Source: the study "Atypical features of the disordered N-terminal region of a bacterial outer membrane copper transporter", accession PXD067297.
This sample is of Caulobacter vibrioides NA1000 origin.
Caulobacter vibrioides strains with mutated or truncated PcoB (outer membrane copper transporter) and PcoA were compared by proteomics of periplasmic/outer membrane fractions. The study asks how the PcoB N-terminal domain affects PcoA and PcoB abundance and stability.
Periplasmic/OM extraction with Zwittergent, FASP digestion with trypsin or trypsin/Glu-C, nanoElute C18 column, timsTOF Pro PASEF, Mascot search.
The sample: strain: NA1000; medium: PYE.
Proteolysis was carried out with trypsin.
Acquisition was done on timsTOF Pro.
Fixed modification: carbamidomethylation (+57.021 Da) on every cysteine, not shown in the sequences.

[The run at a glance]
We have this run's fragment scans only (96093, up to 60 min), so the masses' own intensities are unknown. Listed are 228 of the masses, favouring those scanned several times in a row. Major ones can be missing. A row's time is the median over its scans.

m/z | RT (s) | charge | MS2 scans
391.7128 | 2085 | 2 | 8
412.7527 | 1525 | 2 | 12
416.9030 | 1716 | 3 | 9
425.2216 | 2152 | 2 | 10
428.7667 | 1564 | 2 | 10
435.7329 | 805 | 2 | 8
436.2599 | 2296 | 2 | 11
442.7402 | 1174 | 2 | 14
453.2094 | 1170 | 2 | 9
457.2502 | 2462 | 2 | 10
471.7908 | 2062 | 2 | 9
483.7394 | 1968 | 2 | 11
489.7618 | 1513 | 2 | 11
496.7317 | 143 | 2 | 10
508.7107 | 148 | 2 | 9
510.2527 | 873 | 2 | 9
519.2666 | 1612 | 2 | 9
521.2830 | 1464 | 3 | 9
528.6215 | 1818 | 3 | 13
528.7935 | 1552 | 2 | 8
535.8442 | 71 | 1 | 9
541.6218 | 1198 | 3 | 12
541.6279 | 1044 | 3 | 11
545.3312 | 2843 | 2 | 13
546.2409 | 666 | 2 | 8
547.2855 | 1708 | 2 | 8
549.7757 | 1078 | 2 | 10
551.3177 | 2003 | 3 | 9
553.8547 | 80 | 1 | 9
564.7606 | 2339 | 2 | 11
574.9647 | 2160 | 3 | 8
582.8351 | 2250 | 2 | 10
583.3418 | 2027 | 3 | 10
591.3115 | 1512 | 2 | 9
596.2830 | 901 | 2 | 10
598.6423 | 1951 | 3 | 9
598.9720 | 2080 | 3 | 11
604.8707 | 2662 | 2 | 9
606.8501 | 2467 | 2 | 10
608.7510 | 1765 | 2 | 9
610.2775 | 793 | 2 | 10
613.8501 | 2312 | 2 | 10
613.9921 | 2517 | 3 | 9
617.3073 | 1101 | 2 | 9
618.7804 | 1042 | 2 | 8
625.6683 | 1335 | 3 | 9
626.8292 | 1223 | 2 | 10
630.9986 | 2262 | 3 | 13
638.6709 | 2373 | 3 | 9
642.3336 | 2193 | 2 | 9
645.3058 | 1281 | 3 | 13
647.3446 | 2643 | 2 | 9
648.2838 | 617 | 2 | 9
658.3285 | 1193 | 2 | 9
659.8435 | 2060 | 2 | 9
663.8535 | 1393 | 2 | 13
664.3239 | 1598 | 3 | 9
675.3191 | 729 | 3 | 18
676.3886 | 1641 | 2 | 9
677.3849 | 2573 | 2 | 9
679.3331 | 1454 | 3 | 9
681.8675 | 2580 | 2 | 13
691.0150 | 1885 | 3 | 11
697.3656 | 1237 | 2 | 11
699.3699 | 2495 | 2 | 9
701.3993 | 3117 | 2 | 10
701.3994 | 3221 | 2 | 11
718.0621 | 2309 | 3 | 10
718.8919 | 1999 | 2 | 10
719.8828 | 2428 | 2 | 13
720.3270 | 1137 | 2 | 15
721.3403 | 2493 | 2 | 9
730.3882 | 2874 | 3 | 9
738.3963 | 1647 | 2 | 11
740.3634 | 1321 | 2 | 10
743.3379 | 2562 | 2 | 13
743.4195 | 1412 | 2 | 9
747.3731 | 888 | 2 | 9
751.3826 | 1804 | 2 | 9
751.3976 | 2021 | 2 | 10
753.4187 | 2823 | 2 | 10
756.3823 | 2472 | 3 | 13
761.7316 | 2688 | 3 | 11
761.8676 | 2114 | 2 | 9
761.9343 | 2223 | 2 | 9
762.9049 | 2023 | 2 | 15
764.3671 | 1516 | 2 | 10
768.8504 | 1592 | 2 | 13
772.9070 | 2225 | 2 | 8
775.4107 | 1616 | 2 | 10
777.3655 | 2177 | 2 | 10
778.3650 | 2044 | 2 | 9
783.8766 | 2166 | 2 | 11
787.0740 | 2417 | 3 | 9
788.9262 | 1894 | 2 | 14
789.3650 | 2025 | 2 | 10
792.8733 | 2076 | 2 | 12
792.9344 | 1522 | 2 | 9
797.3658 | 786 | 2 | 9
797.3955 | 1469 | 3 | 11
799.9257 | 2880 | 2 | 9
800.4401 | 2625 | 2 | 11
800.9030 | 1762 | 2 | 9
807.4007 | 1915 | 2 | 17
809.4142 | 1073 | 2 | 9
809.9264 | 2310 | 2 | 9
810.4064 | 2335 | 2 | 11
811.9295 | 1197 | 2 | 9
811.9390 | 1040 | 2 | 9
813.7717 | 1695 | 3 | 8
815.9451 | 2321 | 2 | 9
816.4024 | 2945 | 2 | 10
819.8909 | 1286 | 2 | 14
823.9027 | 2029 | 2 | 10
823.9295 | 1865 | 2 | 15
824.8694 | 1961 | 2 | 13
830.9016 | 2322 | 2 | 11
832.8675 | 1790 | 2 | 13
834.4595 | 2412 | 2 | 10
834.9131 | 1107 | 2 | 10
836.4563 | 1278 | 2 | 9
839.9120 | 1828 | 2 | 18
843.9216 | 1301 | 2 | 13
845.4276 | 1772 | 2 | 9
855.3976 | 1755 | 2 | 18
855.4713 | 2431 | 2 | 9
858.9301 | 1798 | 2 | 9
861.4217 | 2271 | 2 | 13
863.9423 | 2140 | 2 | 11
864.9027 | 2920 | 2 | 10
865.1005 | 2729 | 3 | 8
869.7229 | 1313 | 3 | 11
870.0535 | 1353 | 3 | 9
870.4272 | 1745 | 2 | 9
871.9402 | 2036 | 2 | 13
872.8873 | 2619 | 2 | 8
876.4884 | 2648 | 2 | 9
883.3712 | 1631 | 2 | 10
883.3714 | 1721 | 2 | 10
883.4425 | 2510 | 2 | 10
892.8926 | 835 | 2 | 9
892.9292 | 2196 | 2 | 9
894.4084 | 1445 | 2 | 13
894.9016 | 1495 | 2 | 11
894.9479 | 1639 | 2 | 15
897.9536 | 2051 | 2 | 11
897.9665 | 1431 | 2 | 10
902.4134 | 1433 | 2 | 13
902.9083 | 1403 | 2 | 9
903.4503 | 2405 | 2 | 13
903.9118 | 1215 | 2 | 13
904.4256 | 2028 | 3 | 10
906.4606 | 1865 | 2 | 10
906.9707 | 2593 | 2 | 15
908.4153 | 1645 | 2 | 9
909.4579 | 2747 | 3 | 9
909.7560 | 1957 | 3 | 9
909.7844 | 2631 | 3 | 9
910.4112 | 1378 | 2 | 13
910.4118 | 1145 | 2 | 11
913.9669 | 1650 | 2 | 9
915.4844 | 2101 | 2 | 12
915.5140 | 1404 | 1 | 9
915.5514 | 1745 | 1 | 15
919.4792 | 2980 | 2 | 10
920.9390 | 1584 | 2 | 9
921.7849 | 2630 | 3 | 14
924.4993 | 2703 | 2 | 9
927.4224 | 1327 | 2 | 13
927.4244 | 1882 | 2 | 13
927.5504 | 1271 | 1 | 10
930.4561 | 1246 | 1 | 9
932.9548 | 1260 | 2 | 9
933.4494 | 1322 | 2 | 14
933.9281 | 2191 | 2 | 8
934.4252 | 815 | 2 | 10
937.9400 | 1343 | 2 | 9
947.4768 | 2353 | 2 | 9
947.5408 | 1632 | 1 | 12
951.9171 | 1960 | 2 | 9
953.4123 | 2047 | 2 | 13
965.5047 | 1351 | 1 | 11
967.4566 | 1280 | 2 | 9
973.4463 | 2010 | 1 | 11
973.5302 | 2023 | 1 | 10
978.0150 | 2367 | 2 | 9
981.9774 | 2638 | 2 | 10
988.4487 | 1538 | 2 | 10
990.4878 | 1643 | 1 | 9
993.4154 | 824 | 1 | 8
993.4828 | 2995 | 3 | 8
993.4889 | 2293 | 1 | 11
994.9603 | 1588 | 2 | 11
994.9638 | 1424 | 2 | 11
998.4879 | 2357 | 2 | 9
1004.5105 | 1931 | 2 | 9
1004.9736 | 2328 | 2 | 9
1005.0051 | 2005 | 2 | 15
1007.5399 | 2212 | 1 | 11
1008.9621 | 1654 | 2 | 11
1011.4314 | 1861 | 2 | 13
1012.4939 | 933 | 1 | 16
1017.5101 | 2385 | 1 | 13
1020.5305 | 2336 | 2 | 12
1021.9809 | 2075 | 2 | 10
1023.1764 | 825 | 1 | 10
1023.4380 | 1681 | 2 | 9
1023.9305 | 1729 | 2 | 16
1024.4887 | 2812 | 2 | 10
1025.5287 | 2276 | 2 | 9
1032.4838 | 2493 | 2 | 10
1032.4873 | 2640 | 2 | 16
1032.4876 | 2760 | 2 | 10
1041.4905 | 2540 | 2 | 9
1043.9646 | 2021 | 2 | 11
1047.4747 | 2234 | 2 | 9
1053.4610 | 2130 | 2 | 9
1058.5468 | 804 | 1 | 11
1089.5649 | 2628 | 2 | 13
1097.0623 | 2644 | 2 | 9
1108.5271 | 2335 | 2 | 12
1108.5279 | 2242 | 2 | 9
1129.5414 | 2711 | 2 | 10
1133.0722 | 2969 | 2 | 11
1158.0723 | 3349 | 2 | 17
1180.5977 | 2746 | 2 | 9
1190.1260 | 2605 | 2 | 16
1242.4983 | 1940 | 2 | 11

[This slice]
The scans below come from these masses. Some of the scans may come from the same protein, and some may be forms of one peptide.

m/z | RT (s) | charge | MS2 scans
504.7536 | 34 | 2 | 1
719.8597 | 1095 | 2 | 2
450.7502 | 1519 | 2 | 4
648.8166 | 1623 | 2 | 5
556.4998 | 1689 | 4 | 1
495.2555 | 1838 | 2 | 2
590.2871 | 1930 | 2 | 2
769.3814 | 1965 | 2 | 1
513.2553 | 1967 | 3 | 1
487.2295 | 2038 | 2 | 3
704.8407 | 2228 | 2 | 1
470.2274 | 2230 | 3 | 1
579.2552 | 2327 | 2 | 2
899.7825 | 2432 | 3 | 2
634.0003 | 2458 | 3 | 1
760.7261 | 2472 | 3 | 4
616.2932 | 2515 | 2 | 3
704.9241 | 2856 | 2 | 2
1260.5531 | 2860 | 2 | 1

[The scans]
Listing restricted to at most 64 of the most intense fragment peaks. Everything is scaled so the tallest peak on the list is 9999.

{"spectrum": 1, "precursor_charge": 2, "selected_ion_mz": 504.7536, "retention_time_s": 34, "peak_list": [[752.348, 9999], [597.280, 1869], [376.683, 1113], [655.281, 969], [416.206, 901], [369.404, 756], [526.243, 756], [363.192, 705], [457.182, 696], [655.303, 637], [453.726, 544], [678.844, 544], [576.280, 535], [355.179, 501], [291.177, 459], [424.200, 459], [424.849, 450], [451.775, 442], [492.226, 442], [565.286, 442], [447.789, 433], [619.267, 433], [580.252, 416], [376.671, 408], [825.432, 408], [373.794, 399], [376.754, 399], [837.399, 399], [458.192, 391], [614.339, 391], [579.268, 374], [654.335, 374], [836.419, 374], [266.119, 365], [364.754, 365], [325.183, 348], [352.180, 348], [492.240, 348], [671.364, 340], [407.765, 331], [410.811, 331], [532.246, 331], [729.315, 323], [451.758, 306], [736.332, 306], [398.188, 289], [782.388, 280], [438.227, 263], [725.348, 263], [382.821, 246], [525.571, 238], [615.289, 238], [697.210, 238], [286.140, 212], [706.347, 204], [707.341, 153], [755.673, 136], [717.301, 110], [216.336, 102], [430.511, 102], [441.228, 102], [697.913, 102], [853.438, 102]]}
Candidate sequences:
#1 GAKPYHQAH | 0.98
Source protein: Formyltetrahydrofolate deformylase (purU, A0A0H3CE68)
Fragment matches: 355.179 y3, 492.226 y4, 655.303 y5, 752.348 y6, 376.683 y6(2+), 654.335 b6, 782.388 b7, 853.438 b8, 836.419 b8-NH3, 526.243 internal PYHQ, 597.280 internal PYHQA

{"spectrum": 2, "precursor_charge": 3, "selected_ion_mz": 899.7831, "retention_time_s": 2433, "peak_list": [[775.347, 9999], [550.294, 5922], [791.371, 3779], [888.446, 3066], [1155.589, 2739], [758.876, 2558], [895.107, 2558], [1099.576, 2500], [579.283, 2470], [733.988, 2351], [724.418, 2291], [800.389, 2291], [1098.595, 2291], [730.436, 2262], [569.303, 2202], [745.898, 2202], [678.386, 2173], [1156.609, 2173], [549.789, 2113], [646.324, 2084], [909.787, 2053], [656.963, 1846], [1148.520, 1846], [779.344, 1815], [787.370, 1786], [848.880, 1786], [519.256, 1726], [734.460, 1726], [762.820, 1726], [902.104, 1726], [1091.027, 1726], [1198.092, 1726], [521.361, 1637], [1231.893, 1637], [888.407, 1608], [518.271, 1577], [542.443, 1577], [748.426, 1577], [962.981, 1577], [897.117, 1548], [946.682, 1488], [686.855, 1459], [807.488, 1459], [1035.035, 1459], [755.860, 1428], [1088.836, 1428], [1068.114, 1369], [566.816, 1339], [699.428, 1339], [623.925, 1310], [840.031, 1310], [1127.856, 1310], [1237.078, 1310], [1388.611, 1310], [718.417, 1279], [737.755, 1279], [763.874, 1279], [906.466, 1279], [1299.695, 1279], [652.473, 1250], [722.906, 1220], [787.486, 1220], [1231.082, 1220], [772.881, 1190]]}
Candidate sequences:
#1 LIGASAHYVTGDLDEGPIIEQDVER | 0.60
#2 something unlisted | 0.40
Source protein: Formyltetrahydrofolate deformylase (purU, A0A0H3CE68), if the peptide is right
Fragment matches: 646.324 y5, 775.347 y6, 888.446 y7, 1098.595 y9, 549.789 y9(2+), 1155.589 y10, 800.389 b16(2+), 569.303 y10-H2O(2+), 791.371 b16-H2O(2+)

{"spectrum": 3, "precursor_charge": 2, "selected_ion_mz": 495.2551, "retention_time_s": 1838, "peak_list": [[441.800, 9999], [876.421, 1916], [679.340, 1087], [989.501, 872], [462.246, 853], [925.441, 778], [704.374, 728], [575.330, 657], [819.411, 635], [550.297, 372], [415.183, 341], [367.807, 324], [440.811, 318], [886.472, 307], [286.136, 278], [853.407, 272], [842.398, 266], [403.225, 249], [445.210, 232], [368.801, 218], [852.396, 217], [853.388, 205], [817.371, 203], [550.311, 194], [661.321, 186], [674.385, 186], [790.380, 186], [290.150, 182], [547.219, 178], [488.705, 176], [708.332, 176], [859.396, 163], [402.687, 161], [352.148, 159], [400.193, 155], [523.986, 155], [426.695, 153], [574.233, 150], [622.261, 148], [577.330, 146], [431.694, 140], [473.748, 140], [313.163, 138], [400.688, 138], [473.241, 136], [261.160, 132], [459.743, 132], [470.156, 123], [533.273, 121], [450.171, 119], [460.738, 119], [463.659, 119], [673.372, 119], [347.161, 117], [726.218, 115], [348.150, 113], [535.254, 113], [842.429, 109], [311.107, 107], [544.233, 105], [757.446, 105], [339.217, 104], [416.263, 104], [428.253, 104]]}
Candidate sequences:
#1 LGDEIWTR | 0.99
Source protein: Glutaminase (glsA, B8GYE8)
Fragment matches: 462.246 y3, 575.330 y4, 704.374 y5, 876.421 y7, 415.183 b4, 859.396 y7-NH3, 989.501 precursor

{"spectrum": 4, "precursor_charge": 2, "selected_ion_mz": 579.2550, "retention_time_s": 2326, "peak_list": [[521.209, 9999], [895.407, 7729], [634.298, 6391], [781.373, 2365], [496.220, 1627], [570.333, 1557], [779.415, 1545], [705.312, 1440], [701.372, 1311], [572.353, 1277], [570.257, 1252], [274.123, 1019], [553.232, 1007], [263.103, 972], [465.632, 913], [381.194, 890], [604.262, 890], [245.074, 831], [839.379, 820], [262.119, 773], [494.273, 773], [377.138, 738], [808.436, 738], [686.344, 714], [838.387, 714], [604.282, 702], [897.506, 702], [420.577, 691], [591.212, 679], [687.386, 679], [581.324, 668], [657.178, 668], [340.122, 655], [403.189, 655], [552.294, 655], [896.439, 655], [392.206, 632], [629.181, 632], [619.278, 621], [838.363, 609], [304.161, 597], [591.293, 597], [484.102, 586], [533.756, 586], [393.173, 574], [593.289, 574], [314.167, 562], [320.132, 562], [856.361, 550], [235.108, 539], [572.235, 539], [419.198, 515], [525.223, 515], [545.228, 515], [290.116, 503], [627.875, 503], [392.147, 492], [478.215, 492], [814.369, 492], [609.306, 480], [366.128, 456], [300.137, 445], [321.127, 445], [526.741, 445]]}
Candidate sequences:
#1 DFGGFLCGER | 0.99
Source protein: Glutaminase (glsA, B8GYE8)
Fragment matches: 304.161 y2, 521.209 y4, 634.298 y5, 781.373 y6, 838.387 y7, 895.407 y8, 263.103 b2, 619.278 b6-H2O, 235.108 a2, 570.257 precursor-H2O(2+), 262.119 internal FGG, 274.123 internal LC, 478.215 internal GFLC

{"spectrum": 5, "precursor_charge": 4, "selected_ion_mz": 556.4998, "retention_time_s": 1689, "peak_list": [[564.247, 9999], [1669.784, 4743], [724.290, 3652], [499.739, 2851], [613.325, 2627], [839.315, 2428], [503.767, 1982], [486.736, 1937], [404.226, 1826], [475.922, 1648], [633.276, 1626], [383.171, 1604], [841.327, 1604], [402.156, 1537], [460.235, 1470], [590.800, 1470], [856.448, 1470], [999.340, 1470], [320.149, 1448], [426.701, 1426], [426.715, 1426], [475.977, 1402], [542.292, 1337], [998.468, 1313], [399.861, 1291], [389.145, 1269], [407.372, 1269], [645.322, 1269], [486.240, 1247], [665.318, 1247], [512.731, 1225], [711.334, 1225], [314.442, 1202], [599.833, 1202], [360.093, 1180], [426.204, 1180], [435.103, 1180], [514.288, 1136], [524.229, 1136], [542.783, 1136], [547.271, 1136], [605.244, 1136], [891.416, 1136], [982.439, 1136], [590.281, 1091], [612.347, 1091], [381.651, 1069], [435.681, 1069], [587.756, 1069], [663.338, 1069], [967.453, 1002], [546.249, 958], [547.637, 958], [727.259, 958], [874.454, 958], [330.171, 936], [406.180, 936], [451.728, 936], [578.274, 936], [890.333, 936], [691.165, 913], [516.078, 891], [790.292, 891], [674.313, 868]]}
Candidate sequences:
#1 KEADGHAAAFLICDCCGATR | 0.90
Source protein: Zinc uptake regulation protein (CCNA_00362, A0A0H3C4D3)
Fragment matches: 404.226 y4, 724.290 y6, 839.315 y7, 999.340 y8, 426.204 b9(2+), 998.468 b10, 499.739 b10(2+), 546.249 y5-H2O, 547.271 b11-H2O(2+)

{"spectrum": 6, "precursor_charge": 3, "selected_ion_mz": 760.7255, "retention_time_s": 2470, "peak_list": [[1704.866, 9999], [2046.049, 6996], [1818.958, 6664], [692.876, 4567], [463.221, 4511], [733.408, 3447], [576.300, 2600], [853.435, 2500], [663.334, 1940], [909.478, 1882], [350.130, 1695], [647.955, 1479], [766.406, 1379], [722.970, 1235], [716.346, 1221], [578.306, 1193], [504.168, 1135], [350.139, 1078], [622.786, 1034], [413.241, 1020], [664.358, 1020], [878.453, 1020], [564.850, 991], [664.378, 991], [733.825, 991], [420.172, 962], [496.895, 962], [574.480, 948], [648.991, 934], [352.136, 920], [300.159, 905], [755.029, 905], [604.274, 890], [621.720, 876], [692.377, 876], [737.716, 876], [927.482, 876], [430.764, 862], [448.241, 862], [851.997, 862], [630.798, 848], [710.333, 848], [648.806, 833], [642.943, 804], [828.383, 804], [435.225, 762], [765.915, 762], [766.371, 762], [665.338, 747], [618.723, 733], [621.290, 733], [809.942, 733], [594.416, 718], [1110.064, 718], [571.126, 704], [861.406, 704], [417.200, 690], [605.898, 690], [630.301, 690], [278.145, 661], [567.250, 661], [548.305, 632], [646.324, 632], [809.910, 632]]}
Candidate sequences:
#1 AYDLISSFGGSGPPAKPPTVYR | 0.90
Source protein: Zinc uptake regulation protein (CCNA_00362, A0A0H3C4D3)
Fragment matches: 692.377 y14(2+), 765.915 y15(2+), 1704.866 y17, 909.478 y18(2+), 2046.049 y20, 350.139 b3, 463.221 b4, 576.300 b5, 663.334 b6, 766.371 b16-NH3(2+), 435.225 a4, 548.305 a5

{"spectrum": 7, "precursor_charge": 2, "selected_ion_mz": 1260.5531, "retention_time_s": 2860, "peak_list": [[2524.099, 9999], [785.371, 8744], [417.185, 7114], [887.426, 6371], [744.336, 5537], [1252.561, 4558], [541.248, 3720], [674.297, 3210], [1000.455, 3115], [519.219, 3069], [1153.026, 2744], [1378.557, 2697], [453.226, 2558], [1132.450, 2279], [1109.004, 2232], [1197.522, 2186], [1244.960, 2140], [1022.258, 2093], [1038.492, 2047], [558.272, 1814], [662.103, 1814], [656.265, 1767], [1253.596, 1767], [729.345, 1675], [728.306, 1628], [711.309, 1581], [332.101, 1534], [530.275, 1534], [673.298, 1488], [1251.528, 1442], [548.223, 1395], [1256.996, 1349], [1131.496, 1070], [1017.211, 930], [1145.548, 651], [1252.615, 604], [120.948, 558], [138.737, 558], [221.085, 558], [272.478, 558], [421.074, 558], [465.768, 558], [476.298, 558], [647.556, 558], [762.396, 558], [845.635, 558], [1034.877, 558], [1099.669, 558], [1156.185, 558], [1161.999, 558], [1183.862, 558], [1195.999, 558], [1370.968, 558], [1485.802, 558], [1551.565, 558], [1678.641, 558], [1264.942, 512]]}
Candidate sequences:
#1 GCNILDAQQFDDQETGQFFMR | 0.90
Source protein: Formyltetrahydrofolate deformylase (purU, A0A0H3CE68)
Fragment matches: 453.226 y3, 785.371 y6, 332.101 b3, 558.272 b5, 673.298 b6, 744.336 b7, 1000.455 b9, 541.248 b5-NH3, 656.265 b6-NH3, 530.275 a5, 1251.528 precursor-H2O(2+), 519.219 internal QQFD

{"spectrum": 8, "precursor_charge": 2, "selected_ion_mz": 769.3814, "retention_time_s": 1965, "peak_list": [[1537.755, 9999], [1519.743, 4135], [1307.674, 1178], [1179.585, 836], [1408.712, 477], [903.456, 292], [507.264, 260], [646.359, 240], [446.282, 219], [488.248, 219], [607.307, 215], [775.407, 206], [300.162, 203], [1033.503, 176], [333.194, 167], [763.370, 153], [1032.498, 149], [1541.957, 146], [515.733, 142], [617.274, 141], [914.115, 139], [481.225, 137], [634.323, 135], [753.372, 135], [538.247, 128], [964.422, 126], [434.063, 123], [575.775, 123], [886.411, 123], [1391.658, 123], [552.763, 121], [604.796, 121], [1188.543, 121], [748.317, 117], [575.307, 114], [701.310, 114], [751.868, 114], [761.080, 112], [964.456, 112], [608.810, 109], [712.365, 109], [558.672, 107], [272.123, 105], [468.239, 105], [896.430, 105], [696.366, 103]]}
Candidate sequences:
#1 ETKFEQEAELWK | 0.99
Source protein: Formyltetrahydrofolate deformylase (purU, A0A0H3CE68)
Fragment matches: 333.194 y2, 446.282 y3, 575.307 y4, 646.359 y5, 775.407 y6, 903.456 y7, 1032.498 y8, 1179.585 y9, 1307.674 y10, 1408.712 y11, 763.370 b6, 1391.658 b11, 488.248 b4-H2O, 1188.543 b10-NH3, 1537.755 precursor, 1033.503 y8 13C

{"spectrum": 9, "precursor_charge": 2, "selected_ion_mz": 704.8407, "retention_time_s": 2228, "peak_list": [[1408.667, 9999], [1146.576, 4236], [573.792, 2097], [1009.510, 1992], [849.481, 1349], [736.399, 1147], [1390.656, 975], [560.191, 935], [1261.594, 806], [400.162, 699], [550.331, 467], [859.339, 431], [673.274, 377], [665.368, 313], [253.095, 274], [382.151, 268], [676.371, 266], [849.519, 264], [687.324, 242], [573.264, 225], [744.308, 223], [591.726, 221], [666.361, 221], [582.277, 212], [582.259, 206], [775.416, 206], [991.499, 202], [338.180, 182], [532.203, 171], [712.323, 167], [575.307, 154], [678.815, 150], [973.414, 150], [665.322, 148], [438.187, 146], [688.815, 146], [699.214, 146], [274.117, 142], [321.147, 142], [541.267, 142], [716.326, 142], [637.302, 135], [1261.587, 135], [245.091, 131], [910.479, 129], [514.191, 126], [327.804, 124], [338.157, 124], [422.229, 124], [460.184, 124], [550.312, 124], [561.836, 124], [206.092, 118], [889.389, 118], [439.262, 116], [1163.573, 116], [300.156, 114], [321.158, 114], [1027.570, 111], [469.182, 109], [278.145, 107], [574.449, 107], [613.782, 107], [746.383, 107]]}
Candidate sequences:
#1 FDHCLADLVYR | 0.99
Source protein: Formyltetrahydrofolate deformylase (purU, A0A0H3CE68)
Fragment matches: 338.180 y2, 550.331 y4, 665.368 y5, 736.399 y6, 849.481 y7, 1009.510 y8, 1146.576 y9, 573.792 y9(2+), 1261.594 y10, 400.162 b3, 560.191 b4, 673.274 b5, 744.308 b6, 859.339 b7, 321.158 y2-NH3, 991.499 y8-H2O, 245.091 b2-H2O, 382.151 b3-H2O, 1408.667 precursor, 253.095 internal DH, 300.156 internal LAD, 460.184 internal CLAD

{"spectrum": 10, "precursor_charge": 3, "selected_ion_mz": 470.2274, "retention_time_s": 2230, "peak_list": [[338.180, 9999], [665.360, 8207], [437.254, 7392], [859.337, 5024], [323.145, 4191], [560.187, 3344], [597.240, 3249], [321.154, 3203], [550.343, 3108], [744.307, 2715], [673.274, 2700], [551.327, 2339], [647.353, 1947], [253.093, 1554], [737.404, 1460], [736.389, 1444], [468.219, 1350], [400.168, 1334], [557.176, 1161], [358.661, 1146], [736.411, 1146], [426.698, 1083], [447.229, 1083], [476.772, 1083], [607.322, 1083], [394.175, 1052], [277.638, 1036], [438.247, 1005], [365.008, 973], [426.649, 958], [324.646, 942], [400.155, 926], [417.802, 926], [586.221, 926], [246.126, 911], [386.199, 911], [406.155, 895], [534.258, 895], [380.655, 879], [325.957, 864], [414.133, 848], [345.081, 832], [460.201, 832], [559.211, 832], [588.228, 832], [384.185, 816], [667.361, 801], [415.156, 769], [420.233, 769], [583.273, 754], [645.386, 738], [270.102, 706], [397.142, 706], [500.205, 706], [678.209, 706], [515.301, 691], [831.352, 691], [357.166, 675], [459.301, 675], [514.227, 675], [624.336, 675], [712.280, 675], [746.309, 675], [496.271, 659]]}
The same neutral mass as scan 9, in a different charge state and at about the same time. Recurring here: scan 9's b4, b5, b6, b7, y2, y4, y5 and y6.
Candidate sequences:
#1 FDHCLADLVYR | 0.99
Source protein: Formyltetrahydrofolate deformylase (purU, A0A0H3CE68)
Fragment matches: 338.180 y2, 437.254 y3, 550.343 y4, 665.360 y5, 736.389 y6, 400.155 b3, 560.187 b4, 673.274 b5, 744.307 b6, 859.337 b7, 321.154 y2-NH3, 647.353 y5-H2O, 253.093 internal DH

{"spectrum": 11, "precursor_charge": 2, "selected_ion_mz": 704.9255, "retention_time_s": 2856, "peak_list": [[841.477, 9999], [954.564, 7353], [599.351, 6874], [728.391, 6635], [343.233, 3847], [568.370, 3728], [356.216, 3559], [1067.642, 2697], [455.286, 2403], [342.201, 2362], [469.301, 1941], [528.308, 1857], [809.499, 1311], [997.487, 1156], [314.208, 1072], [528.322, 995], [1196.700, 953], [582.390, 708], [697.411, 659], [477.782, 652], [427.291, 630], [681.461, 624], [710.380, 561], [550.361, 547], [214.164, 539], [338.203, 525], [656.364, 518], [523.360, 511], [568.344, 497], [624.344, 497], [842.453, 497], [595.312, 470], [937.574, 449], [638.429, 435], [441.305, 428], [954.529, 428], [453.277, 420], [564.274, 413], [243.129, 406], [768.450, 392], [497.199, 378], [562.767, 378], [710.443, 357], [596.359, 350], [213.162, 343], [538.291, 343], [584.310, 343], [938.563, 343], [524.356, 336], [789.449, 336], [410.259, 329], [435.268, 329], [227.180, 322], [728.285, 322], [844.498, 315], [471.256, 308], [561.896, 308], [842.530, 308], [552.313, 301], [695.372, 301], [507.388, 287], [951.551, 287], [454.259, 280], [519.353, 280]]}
Candidate sequences:
#1 VLELLLEAGQPVK | 0.99
Source protein: Zinc uptake regulation protein (CCNA_00362, A0A0H3C4D3)
Fragment matches: 343.233 y3, 528.308 y5, 599.351 y6, 728.391 y7, 841.477 y8, 954.564 y9, 477.782 y9(2+), 1067.642 y10, 1196.700 y11, 213.162 b2, 342.201 b3, 455.286 b4, 568.370 b5, 681.461 b6, 938.563 b9, 454.259 y4-NH3, 710.380 y7-H2O, 550.361 b5-H2O, 314.208 a3, 427.291 a4, 356.216 internal LEL, 469.301 internal LELL

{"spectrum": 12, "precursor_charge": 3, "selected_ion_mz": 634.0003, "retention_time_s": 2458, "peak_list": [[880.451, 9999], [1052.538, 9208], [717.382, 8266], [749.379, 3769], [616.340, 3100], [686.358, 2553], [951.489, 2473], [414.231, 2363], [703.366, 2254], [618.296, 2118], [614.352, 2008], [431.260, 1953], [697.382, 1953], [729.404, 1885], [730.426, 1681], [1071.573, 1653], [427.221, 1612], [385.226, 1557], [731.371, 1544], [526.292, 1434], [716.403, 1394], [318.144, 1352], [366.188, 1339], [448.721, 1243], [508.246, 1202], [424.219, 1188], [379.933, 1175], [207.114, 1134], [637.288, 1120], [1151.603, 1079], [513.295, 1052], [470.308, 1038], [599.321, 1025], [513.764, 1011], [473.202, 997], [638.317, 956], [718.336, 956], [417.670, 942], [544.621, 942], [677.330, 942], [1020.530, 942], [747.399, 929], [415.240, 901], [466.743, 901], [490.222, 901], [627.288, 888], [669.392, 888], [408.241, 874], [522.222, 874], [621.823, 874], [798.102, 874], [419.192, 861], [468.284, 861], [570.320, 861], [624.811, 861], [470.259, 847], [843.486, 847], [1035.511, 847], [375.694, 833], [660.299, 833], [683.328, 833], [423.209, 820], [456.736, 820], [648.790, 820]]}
Candidate sequences:
#1 AYTTAQLVTAYTNANLGK | 0.90
Source protein: S-layer protein (rsaA, P35828)
Fragment matches: 431.260 y4, 616.340 y6, 717.382 y7, 880.451 y8, 951.489 y9, 1052.538 y10, 1151.603 y11, 508.246 b5, 749.379 b7, 1020.530 b10, 414.231 y4-NH3, 599.321 y6-NH3, 1035.511 y10-NH3, 318.144 b3-H2O, 419.192 b4-H2O, 490.222 b5-H2O, 618.296 b6-H2O, 731.371 b7-H2O, 207.114 a2

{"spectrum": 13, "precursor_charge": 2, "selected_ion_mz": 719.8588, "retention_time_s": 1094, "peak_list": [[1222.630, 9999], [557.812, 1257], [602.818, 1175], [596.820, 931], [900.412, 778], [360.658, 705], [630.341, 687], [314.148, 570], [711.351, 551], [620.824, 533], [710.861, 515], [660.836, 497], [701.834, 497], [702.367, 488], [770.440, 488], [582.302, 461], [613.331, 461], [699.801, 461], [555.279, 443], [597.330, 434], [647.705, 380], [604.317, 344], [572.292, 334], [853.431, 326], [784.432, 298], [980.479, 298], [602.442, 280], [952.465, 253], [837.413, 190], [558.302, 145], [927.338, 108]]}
Candidate sequences: unassigned

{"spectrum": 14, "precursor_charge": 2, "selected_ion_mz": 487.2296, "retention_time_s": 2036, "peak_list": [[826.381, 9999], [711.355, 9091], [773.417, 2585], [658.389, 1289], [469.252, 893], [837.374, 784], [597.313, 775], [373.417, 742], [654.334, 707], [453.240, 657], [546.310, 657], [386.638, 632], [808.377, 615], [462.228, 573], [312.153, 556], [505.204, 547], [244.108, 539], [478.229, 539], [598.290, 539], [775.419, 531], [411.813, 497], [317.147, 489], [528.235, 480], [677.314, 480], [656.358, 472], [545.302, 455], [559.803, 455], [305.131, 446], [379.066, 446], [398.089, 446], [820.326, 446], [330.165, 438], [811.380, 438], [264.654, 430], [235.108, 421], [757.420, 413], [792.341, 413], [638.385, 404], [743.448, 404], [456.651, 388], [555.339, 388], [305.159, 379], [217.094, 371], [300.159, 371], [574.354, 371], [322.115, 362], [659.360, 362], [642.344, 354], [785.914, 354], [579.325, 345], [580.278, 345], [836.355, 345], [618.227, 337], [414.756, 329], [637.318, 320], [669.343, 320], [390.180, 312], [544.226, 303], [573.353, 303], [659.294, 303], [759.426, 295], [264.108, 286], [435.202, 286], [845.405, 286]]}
Candidate sequences:
#1 FDGGQFFR | 0.99
Source protein: peptidylprolyl isomerase (CCNA_01030, A0A0H3C5B3)
Fragment matches: 469.252 y3, 597.313 y4, 654.334 y5, 711.355 y6, 826.381 y7, 505.204 b5, 305.159 y2-NH3, 808.377 y7-H2O, 235.108 a2

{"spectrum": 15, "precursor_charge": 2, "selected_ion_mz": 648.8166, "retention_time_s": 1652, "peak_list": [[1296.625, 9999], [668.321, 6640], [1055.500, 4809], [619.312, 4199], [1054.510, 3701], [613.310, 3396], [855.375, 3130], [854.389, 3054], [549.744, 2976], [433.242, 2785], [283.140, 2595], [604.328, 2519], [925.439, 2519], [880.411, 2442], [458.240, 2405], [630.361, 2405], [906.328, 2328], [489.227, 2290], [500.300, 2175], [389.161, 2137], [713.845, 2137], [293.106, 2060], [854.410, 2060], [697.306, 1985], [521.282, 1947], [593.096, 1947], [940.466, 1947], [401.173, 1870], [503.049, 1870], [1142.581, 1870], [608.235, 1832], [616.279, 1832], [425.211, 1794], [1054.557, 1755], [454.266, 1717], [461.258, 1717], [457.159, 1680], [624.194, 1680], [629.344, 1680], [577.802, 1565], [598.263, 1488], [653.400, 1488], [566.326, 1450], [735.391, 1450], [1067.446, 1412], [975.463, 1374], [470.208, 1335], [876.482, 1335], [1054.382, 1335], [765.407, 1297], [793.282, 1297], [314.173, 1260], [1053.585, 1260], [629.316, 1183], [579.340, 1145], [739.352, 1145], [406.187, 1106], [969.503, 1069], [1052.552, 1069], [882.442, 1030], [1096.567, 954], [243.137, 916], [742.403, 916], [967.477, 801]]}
Candidate sequences:
#1 IESLN(deam)AYVACR | 0.99
Source protein: Zinc uptake regulation protein (CCNA_00362, A0A0H3C4D3)
Fragment matches: 406.187 y3, 668.321 y5, 739.352 y6, 854.389 y7, 967.477 y8, 1054.510 y9, 243.137 b2, 629.316 b6, 389.161 y3-NH3, 1296.625 precursor

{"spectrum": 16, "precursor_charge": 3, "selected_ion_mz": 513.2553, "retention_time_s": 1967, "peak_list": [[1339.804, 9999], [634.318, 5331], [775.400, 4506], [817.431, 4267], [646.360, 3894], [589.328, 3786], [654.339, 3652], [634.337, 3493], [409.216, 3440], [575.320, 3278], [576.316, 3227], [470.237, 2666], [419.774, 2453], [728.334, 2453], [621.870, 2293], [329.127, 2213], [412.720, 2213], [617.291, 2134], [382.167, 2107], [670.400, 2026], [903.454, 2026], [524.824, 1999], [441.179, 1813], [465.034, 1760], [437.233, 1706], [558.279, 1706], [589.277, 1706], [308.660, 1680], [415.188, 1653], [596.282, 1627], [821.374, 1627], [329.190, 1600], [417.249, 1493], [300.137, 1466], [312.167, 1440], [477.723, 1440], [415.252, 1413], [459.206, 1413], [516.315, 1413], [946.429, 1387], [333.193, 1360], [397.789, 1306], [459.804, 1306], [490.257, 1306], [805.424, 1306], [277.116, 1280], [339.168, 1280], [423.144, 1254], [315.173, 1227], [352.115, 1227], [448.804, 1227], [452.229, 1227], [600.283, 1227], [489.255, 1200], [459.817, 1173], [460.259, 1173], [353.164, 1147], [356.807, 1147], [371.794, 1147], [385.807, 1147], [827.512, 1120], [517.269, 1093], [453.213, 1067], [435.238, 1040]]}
The same neutral mass as scan 8, in a different charge state and at about the same time. Shared peaks include that scan's y2, y4, y5, y6 and y7.
Candidate sequences:
#1 ETKFEQEAELWK | 0.99
Source protein: Formyltetrahydrofolate deformylase (purU, A0A0H3CE68)
Fragment matches: 333.193 y2, 575.320 y4, 646.360 y5, 775.400 y6, 903.454 y7, 452.229 y7(2+), 654.339 y10(2+), 315.173 y5-NH3(2+), 617.291 b5-H2O, 946.429 b8-NH3

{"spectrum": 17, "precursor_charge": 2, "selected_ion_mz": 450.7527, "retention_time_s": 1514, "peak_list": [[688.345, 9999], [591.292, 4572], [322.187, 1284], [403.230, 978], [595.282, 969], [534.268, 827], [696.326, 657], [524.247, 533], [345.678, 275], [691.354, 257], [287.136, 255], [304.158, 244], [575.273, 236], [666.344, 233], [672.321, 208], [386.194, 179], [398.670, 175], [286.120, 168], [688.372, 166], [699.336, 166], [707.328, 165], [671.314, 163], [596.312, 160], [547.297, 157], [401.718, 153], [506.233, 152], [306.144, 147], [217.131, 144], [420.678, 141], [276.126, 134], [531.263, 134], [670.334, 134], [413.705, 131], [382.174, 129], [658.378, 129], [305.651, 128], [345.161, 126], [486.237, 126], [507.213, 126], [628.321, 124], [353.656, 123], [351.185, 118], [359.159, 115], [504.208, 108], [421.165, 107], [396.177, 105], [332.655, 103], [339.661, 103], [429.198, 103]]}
Candidate sequences:
#1 VLPGMVER | 0.99
Source protein: Ketoacyl reductase hetN (hetN, A0A0H3C620)
Fragment matches: 304.158 y2, 403.230 y3, 534.268 y4, 591.292 y5, 688.345 y6, 287.136 y2-NH3, 670.334 y6-H2O, 671.314 y6-NH3, 286.120 internal PGM

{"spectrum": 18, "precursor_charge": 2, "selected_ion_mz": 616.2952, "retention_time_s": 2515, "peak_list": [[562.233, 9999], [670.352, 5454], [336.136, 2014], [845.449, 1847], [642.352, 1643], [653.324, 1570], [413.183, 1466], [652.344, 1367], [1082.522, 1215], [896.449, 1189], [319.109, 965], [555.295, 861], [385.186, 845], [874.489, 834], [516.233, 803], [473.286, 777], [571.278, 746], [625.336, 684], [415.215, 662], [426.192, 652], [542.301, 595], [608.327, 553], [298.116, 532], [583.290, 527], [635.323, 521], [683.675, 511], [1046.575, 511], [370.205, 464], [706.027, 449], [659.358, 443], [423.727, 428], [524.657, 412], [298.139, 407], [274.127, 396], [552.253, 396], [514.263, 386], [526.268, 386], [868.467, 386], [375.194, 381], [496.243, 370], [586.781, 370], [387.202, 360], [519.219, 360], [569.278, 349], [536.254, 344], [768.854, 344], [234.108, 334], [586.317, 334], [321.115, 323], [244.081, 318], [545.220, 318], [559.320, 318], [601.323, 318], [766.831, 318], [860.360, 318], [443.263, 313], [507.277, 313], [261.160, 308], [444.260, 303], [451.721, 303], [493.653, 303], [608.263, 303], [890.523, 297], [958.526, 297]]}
Candidate sequences:
#1 AQVSQGVPEWM | 0.98
Source protein: Ketoacyl reductase hetN (hetN, A0A0H3C620)
Fragment matches: 336.136 y2, 562.233 y4, 514.263 b5, 571.278 b6, 670.352 b7, 896.449 b9, 1082.522 b10, 496.243 b5-H2O, 652.344 b7-H2O, 653.324 b7-NH3, 642.352 a7, 413.183 internal PEW

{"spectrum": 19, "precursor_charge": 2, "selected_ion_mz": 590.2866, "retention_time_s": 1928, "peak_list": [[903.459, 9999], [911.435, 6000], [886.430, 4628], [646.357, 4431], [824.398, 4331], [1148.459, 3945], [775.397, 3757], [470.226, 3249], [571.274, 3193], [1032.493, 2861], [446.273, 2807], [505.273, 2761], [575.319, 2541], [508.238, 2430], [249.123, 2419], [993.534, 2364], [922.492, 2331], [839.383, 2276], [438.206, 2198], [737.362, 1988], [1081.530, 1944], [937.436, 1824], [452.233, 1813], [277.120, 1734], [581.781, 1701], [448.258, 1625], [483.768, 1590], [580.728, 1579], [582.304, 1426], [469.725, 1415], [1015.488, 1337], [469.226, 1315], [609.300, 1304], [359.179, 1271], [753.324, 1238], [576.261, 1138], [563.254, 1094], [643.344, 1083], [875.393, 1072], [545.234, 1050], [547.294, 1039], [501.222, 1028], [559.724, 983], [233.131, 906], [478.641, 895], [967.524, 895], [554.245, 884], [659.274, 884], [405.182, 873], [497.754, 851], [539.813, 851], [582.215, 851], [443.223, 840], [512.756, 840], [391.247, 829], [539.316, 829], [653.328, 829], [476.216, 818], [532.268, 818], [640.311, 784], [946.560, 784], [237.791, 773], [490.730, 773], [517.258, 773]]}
Relative to scan 16, the neutral mass is about 358.19 Da lighter. Shared peaks include that scan's y4, y5, y6, y7 and y7(2+).
Candidate sequences:
#1 FEQEAELWK | 0.99
Source protein: Formyltetrahydrofolate deformylase (purU, A0A0H3CE68)
Fragment matches: 446.273 y3, 575.319 y4, 646.357 y5, 775.397 y6, 903.459 y7, 452.233 y7(2+), 1032.493 y8, 277.120 b2, 405.182 b3, 886.430 y7-NH3, 443.223 y7-H2O(2+), 1015.488 y8-NH3, 508.238 y8-NH3(2+), 249.123 a2, 581.781 precursor-NH3(2+)
Likely also present: VGLSSTMGPGFK, charge 2, m/z 590.80; its peaks: 448.258 y4, 737.362 y7, 824.398 y8, 911.435 y9, 1081.530 y11

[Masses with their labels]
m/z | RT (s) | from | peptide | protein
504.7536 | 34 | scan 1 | GAKPYHQAH | purU
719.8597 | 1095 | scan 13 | no label | -
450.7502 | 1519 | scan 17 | VLPGMVER | hetN
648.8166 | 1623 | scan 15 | IESLN(deam)AYVACR | Zinc uptake regulation protein (A0A0H3C4D3)
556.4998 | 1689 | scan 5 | KEADGHAAAFLICDCCGATR | Zinc uptake regulation protein (A0A0H3C4D3)
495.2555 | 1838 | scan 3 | LGDEIWTR | glsA
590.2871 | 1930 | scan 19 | FEQEAELWK | purU
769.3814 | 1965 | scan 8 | ETKFEQEAELWK | purU
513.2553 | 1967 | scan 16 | ETKFEQEAELWK | purU
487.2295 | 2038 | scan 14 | FDGGQFFR | peptidylprolyl isomerase (A0A0H3C5B3)
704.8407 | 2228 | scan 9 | FDHCLADLVYR | purU
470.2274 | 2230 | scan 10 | FDHCLADLVYR | purU
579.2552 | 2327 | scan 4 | DFGGFLCGER | glsA
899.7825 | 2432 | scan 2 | LIGASAHYVTGDLDEGPIIEQDVER (uncertain) | purU, if the peptide is right
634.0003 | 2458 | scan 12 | AYTTAQLVTAYTNANLGK | rsaA
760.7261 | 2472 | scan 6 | AYDLISSFGGSGPPAKPPTVYR | Zinc uptake regulation protein (A0A0H3C4D3)
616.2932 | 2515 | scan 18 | AQVSQGVPEWM | hetN
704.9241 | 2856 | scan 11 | VLELLLEAGQPVK | Zinc uptake regulation protein (A0A0H3C4D3)
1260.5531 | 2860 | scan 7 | GCNILDAQQFDDQETGQFFMR | purU

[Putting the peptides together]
- Scans 1, 7, 8, 9, 10, 16 and 19: 5 peptides of Formyltetrahydrofolate deformylase (purU, A0A0H3CE68). These scans cover residues 25-45, 91-101, 141-152 and 196-204 of its 280 residues. Scan 2 may belong here too.
- Scans 3 and 4: 2 peptides of Glutaminase (glsA, B8GYE8). These scans cover residues 80-87 and 139-148 of its 306 residues.
- Scans 5, 6, 11 and 15: 4 peptides of Zinc uptake regulation protein (CCNA_00362, A0A0H3C4D3). These scans cover residues 46-80 and 94-124 of its 161 residues.
- Scans 17 and 18: 2 peptides of Ketoacyl reductase hetN (hetN, A0A0H3C620). These scans cover residues 123-130 and 199-209 of its 266 residues.